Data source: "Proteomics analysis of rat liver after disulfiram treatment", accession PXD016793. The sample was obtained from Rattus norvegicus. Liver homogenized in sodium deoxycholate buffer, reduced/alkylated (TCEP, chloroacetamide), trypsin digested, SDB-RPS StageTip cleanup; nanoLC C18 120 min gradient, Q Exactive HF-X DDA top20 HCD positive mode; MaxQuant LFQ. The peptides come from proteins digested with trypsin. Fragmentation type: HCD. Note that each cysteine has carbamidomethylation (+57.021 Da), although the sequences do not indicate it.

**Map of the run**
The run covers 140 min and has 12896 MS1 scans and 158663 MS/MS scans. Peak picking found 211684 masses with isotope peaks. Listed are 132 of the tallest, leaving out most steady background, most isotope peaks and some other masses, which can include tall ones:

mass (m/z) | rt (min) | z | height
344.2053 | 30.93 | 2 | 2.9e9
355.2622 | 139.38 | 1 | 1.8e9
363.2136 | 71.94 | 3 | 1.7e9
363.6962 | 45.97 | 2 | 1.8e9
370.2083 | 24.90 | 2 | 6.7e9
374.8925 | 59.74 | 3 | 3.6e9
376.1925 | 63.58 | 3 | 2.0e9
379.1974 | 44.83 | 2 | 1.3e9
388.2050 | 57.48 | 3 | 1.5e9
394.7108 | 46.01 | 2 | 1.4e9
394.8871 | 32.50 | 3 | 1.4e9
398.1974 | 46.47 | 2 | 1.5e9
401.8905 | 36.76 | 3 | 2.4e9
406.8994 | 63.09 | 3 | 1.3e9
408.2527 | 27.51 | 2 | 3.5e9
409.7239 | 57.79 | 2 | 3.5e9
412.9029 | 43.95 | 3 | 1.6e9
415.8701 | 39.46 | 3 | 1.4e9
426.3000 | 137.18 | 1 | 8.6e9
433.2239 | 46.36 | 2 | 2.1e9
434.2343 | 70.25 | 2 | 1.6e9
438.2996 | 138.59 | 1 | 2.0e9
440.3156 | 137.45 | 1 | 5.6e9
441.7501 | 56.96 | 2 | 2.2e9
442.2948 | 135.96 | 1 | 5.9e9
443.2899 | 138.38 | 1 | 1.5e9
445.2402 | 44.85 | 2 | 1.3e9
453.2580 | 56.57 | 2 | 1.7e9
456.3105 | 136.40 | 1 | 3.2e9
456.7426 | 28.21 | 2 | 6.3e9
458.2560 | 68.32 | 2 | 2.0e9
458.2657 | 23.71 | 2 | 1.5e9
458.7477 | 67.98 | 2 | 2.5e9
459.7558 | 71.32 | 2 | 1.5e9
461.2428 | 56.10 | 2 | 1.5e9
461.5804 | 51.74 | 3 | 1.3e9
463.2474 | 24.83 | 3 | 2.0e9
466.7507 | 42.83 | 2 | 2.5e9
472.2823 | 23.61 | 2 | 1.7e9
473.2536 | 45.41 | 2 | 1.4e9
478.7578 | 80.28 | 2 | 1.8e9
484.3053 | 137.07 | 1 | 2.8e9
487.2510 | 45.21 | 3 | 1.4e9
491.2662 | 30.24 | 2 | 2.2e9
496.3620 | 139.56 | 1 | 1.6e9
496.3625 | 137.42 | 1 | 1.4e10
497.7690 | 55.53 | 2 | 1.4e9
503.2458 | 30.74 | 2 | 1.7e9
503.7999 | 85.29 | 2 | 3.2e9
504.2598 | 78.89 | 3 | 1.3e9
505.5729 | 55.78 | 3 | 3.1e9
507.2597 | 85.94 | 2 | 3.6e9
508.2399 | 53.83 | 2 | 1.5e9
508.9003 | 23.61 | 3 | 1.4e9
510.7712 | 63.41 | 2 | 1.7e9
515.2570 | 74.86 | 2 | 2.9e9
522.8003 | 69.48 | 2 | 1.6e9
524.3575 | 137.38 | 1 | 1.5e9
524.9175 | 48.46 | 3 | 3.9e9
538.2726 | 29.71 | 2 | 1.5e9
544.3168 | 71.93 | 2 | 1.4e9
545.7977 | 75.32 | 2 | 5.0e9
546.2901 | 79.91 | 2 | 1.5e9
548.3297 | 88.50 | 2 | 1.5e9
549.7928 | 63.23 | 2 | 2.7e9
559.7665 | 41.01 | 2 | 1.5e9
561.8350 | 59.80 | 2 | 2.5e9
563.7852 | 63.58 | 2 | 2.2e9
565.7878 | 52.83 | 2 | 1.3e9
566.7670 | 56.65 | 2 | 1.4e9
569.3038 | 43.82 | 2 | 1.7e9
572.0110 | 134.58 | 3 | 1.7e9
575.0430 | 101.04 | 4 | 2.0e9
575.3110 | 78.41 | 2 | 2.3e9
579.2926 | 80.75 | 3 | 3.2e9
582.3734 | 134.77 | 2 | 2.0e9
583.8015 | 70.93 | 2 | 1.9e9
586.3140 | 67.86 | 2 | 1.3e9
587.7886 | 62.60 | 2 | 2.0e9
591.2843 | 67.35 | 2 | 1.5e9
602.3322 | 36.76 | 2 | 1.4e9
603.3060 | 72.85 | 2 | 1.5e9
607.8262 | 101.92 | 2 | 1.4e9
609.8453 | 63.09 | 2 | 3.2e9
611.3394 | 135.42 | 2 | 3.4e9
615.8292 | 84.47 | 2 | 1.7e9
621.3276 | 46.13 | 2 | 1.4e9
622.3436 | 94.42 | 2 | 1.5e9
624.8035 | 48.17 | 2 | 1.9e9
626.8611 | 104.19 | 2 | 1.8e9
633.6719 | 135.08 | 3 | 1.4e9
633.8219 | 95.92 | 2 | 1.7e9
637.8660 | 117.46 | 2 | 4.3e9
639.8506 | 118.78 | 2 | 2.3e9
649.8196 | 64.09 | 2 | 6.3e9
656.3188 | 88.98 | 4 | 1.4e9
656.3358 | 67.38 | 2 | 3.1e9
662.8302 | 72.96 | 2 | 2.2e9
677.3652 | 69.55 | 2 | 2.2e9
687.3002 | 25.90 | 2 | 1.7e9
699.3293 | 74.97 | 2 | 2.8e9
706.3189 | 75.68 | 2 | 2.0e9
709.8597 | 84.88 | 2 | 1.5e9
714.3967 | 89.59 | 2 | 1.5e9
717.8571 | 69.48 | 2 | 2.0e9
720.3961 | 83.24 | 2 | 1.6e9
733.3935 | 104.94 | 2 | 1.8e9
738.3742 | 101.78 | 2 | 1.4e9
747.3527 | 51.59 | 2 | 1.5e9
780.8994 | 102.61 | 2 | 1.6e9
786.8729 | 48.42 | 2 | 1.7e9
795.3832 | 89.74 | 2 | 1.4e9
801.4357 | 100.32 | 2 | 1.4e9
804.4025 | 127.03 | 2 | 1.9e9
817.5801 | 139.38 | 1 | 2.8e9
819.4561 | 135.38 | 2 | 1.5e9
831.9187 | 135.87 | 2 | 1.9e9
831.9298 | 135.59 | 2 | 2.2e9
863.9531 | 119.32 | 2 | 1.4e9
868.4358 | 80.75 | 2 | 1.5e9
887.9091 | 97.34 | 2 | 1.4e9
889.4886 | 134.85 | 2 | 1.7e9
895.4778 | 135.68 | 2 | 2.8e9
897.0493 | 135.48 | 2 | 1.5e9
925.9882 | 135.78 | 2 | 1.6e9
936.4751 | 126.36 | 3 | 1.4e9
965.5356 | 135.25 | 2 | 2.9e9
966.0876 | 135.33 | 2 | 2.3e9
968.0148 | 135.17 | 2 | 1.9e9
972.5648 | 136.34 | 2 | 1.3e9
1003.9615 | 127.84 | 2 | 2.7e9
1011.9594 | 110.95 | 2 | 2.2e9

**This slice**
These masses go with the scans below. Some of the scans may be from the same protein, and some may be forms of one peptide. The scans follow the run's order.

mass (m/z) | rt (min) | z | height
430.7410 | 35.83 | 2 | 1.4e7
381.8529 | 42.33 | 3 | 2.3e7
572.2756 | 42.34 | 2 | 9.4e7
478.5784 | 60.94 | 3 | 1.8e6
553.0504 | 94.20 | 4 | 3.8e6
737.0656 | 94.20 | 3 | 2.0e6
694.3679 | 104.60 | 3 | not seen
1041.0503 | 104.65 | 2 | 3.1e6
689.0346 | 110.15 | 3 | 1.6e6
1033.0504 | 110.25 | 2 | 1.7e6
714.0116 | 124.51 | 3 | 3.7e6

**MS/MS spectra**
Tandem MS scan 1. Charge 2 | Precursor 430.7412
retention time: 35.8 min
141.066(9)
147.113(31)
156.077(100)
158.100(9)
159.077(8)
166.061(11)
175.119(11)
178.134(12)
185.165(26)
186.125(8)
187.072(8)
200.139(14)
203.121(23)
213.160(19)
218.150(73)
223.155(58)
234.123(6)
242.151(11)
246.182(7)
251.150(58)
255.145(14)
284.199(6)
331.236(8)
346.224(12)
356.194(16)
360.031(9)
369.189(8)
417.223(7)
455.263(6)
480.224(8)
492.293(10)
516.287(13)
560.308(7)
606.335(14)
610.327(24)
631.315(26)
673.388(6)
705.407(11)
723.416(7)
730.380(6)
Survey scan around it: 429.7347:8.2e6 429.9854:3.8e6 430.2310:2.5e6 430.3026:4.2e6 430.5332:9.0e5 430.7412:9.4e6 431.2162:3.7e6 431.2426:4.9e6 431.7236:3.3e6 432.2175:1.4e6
Ranking:
1) HLLQNVH (confidence 99%)
From: ERO1-like protein alpha (Ero1a, Q8R4A1)
Interpreted peaks: 156.077 is y1, 255.145 is y2, 369.189 is y3, 610.327 is y5, 723.416 is y6, 251.150 is b2, 492.293 is b4, 606.335 is b5, 705.407 is b6, 480.224 is y4-NH3, 346.224 is b3-H2O, 223.155 is a2, 242.151 is internal LQ, 356.194 is internal LQN, 455.263 is internal LQNV

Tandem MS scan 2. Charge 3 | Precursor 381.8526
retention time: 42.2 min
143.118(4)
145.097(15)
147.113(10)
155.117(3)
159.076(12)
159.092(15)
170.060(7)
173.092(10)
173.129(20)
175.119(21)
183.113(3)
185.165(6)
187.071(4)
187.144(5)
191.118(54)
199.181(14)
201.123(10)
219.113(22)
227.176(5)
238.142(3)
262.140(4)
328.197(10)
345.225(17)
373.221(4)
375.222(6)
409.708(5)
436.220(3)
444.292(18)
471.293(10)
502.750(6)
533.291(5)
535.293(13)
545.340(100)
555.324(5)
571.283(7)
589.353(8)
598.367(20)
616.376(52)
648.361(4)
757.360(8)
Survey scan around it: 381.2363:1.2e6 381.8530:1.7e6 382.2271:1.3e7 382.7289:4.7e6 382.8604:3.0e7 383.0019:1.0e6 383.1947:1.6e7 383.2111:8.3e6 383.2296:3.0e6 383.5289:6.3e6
Ranking:
1) DATVWASHEK (confidence 90%)
From: Serine hydroxymethyltransferase (Shmt1, Q6TXG7)
Interpreted peaks: 147.113 is y1, 571.283 is y5, 757.360 is y6, 187.071 is b2, 159.076 is a2, 159.092 is imm(W)

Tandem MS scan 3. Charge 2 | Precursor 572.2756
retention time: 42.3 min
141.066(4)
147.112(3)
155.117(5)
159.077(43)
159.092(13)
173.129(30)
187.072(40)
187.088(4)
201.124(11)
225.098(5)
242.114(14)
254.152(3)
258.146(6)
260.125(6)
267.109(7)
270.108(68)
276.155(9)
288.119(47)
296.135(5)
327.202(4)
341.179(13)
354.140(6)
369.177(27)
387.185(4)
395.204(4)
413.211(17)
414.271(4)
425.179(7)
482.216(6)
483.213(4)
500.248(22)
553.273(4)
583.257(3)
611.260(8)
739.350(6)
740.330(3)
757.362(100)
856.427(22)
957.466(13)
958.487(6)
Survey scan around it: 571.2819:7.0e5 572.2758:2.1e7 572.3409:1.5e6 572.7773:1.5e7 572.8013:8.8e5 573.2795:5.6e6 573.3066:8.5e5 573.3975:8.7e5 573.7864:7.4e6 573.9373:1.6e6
The same neutral mass as scan 2, in a different charge state and at about the same time. The peaks in common include scan 2's b2, y1 and y6.
Ranking:
1) DATVWASHEK (confidence 99%)
From: Serine hydroxymethyltransferase (Shmt1, Q6TXG7)
Interpreted peaks: 147.112 is y1, 276.155 is y2, 413.211 is y3, 500.248 is y4, 757.362 is y6, 856.427 is y7, 957.466 is y8, 187.072 is b2, 288.119 is b3, 387.185 is b4, 258.146 is y2-H2O, 395.204 is y3-H2O, 483.213 is y4-NH3, 553.273 is y5-H2O, 739.350 is y6-H2O, 740.330 is y6-NH3, 270.108 is b3-H2O, 369.177 is b4-H2O, 159.077 is a2, 260.125 is a3, 173.129 is internal TV-CO, 201.124 is internal TV, 225.098 is internal SH, 267.109 is internal HE, 296.135 is internal ASH, 354.140 is internal SHE, 425.179 is internal ASHE, 482.216 is internal WASH, 159.092 is imm(W)

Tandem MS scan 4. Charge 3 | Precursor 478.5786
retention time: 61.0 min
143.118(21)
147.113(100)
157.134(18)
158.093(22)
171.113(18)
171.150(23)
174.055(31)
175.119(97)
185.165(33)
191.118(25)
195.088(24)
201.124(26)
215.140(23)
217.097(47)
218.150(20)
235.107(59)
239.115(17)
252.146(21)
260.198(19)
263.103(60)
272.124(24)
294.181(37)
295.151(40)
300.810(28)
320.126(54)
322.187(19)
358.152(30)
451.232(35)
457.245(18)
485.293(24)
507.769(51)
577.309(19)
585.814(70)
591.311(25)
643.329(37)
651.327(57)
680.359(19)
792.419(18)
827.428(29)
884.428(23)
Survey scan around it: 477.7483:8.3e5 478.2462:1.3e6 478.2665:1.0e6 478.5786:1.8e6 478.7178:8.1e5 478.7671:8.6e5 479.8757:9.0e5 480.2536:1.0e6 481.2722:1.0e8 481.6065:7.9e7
Ranking:
1) FDGVLTEGEGPRR as its M+1 isotope (confidence 99%)
From: ERO1-like protein alpha (Ero1a, Q8R4A1)
Interpreted peaks: 175.119 is y1, 485.293 is y4, 451.232 is y8++, 507.769 is y9++, 585.814 is y11++, 643.329 is y12++, 263.103 is b2, 320.126 is b3, 158.093 is y1-NH3, 884.428 is y8-NH3, 235.107 is a2, 215.140 is internal LT, 272.124 is internal DGV

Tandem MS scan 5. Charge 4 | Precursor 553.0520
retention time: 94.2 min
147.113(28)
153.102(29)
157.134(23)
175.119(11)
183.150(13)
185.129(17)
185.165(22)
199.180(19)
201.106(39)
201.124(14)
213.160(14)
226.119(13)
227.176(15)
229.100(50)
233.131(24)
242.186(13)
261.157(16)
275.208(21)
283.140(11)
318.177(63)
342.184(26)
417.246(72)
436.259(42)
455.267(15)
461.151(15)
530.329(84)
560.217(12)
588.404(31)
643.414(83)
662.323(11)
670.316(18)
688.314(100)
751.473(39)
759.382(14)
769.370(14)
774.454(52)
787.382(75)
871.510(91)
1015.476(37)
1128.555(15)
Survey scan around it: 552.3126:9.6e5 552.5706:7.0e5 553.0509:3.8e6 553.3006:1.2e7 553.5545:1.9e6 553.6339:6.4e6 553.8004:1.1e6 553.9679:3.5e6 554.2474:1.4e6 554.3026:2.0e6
Ranking:
1) M(ox)LTQPLKESDAEVYSIIKK (confidence 60%)
2) something unlisted (confidence 40%)
From: Serine hydroxymethyltransferase (Shmt1, Q6TXG7), if the peptide is right
Interpreted peaks: 147.113 is y1, 275.208 is y2, 588.404 is y5, 751.473 is y6, 233.131 is a2

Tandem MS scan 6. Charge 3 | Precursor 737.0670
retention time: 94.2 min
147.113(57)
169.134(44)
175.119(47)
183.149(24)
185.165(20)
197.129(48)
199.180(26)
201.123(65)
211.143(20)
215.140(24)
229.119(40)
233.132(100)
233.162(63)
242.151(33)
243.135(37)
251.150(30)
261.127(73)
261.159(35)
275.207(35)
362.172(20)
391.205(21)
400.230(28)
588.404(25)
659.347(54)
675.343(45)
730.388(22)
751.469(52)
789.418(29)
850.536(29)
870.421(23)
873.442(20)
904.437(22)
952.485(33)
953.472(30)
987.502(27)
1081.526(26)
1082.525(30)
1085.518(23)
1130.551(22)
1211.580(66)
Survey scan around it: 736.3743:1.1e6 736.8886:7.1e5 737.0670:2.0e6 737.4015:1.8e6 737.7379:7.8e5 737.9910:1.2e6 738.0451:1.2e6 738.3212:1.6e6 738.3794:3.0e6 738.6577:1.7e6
Ranking:
1) M(ox)LTQPLKESDAEVYSIIKK (confidence 90%)
From: Serine hydroxymethyltransferase (Shmt1, Q6TXG7)
Interpreted peaks: 147.113 is y1, 275.207 is y2, 588.404 is y5, 751.469 is y6, 850.536 is y7, 261.127 is b2, 362.172 is b3, 197.129 is b2-CH4SO, 233.132 is a2

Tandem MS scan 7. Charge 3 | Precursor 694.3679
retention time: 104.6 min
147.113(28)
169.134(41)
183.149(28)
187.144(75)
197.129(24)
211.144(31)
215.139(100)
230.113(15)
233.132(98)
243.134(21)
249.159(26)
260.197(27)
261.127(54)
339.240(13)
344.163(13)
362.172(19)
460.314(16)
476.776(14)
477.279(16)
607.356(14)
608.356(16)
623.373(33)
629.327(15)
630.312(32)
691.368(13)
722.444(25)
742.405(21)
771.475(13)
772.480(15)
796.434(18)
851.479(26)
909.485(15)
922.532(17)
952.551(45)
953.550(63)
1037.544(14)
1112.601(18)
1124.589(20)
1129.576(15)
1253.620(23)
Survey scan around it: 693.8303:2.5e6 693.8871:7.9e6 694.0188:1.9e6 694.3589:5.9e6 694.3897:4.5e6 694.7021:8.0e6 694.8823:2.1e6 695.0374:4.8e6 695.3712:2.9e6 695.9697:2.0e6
Against scan 6, the neutral mass is about 128.10 Da lighter. The peaks in common include scan 6's b2, b3 and y1. Shifted by that mass: scan 6's y5 to 460.314 (y4 here), y6 to 623.373 (y5 here), y7 to 722.444 (y6 here).
Ranking:
1) M(ox)LTQPLKESDAEVYSIIK (confidence 99%)
From: Serine hydroxymethyltransferase (Shmt1, Q6TXG7)
Interpreted peaks: 147.113 is y1, 260.197 is y2, 187.144 is y3++, 460.314 is y4, 623.373 is y5, 722.444 is y6, 851.479 is y7, 922.532 is y8, 1037.544 is y9, 1124.589 is y10, 1253.620 is y11, 691.368 is y12++, 796.434 is y14++, 261.127 is b2, 362.172 is b3, 197.129 is b2-CH4SO, 344.163 is b3-H2O, 233.132 is a2, 183.149 is internal PL-CO, 211.144 is internal PL, 215.139 is internal LT, 230.113 is internal TQ, 339.240 is internal PLK

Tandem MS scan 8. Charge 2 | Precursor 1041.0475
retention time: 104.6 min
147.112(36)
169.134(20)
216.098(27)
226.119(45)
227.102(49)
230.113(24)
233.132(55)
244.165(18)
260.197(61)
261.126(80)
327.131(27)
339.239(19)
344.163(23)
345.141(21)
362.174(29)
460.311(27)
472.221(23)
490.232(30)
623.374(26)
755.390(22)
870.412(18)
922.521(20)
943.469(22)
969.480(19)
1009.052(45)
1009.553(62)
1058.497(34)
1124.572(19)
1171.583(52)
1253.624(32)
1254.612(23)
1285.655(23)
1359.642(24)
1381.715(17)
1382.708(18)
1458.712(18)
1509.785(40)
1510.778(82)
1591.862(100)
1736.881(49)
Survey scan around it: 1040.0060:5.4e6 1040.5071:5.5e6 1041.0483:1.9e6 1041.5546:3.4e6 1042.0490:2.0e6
Same neutral mass as scan 7, at another charge and at about the same time. Recurring here: scan 7's b3, y1, y2, y4, y5, y8, y10 and y11.
Ranking:
1) M(ox)LTQPLKESDAEVYSIIK (confidence 99%)
From: Serine hydroxymethyltransferase (Shmt1, Q6TXG7)
Interpreted peaks: 147.112 is y1, 260.197 is y2, 460.311 is y4, 623.374 is y5, 922.521 is y8, 1124.572 is y10, 1253.624 is y11, 1381.715 is y12, 1591.862 is y14, 261.126 is b2, 362.174 is b3, 490.232 is b4, 1359.642 is b12, 1458.712 is b13, 344.163 is b3-H2O, 472.221 is b4-H2O, 233.132 is a2, 226.119 is internal QP, 230.113 is internal TQ, 339.239 is internal PLK, 1382.708 is y12 isotope

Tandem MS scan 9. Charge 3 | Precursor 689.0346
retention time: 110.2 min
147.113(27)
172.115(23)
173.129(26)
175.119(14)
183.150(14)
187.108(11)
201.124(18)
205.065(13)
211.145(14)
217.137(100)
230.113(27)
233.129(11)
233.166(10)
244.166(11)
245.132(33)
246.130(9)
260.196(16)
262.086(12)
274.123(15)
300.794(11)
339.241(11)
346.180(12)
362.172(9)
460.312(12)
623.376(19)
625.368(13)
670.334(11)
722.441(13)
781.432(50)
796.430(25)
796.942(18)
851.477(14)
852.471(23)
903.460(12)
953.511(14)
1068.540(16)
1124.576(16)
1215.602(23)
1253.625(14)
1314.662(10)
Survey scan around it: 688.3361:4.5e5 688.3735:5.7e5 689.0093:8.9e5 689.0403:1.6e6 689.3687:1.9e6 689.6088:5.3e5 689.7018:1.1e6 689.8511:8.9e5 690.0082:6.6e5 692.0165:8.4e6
Against scan 8, the neutral mass is about 16.00 Da lighter. Shared peaks include that scan's y1, y2, y4, y5, y10 and y11. Shifted by that mass: that scan's b2 to 245.132, b3 to 346.180.
Ranking:
1) MLTQPLKESDAEVYSIIK (confidence 99%)
From: Serine hydroxymethyltransferase (Shmt1, Q6TXG7)
Interpreted peaks: 147.113 is y1, 260.196 is y2, 460.312 is y4, 623.376 is y5, 722.441 is y6, 851.477 is y7, 1124.576 is y10, 1253.625 is y11, 796.430 is y14++, 245.132 is b2, 346.180 is b3, 903.460 is b16++, 217.137 is a2, 173.129 is internal SI-CO, 183.150 is internal PL-CO, 201.124 is internal SI, 211.145 is internal PL, 230.113 is internal TQ, 339.241 is internal PLK

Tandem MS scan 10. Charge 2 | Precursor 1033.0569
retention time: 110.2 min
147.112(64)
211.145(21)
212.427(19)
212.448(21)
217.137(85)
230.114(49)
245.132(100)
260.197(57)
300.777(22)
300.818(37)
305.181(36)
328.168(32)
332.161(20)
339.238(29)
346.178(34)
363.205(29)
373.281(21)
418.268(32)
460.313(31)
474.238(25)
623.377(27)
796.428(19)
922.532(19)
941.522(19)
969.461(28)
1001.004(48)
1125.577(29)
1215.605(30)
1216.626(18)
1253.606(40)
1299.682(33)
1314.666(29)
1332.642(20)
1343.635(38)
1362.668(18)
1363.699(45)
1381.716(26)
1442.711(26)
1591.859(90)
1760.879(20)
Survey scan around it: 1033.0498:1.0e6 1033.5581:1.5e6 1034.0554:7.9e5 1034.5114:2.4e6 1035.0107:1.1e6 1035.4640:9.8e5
The same neutral mass as scan 9, at another charge and at about the same time. Shared peaks include that scan's b2, b3, y1, y2, y4, y5, y11 and y14++.
Ranking:
1) MLTQPLKESDAEVYSIIK (confidence 90%)
From: Serine hydroxymethyltransferase (Shmt1, Q6TXG7)
Interpreted peaks: 147.112 is y1, 260.197 is y2, 373.281 is y3, 460.313 is y4, 623.377 is y5, 922.532 is y8, 1253.606 is y11, 1381.716 is y12, 1591.859 is y14, 796.428 is y14++, 245.132 is b2, 346.178 is b3, 474.238 is b4, 941.522 is b8, 1343.635 is b12, 1442.711 is b13, 1363.699 is y12-H2O, 328.168 is b3-H2O, 1125.577 is b10-H2O, 217.137 is a2, 211.145 is internal PL, 230.114 is internal TQ, 339.238 is internal PLK

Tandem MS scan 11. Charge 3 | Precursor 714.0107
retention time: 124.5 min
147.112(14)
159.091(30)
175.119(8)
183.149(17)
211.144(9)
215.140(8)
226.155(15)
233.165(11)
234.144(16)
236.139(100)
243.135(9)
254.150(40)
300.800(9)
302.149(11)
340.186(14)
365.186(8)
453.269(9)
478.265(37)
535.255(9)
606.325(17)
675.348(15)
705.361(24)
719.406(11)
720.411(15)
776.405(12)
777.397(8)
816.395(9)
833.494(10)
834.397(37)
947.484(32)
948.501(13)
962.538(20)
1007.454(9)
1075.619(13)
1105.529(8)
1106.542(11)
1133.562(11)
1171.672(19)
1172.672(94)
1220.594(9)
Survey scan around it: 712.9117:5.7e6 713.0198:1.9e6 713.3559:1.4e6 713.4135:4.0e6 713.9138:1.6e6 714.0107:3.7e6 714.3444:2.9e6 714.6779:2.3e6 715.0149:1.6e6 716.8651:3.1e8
Ranking:
1) HKENTFYSWLEGLCVEK (confidence 99%)
From: ERO1-like protein alpha (Ero1a, Q8R4A1)
Interpreted peaks: 147.112 is y1, 535.255 is y4, 705.361 is y6, 834.397 is y7, 947.484 is y8, 1133.562 is y9, 1220.594 is y10, 816.395 is y13++, 1007.454 is b8, 159.091 is imm(W)

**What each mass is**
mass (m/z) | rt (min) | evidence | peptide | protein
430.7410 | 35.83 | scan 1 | HLLQNVH | Ero1a
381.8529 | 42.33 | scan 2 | DATVWASHEK | Shmt1
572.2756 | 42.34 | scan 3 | DATVWASHEK | Shmt1
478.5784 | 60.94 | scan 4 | FDGVLTEGEGPRR as its M+1 isotope | Ero1a
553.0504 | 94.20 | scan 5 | M(ox)LTQPLKESDAEVYSIIKK (uncertain) | Shmt1, if the peptide is right
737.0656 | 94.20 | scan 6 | M(ox)LTQPLKESDAEVYSIIKK | Shmt1
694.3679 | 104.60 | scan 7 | M(ox)LTQPLKESDAEVYSIIK | Shmt1
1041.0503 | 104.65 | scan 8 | M(ox)LTQPLKESDAEVYSIIK | Shmt1
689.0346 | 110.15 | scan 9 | MLTQPLKESDAEVYSIIK | Shmt1
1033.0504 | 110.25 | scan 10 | MLTQPLKESDAEVYSIIK | Shmt1
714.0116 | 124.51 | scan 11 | HKENTFYSWLEGLCVEK | Ero1a

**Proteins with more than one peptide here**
- Scans 1, 4 and 11: 3 peptides of ERO1-like protein alpha (Ero1a, Q8R4A1). These scans cover residues 224-240, 284-296 and 458-464 of its 464 residues.
- Scans 2, 3, 6, 7, 8, 9 and 10: 3 peptides of Serine hydroxymethyltransferase (Shmt1, Q6TXG7). These scans cover residues 208-236 of its 681 residues. Scan 5 may belong here too.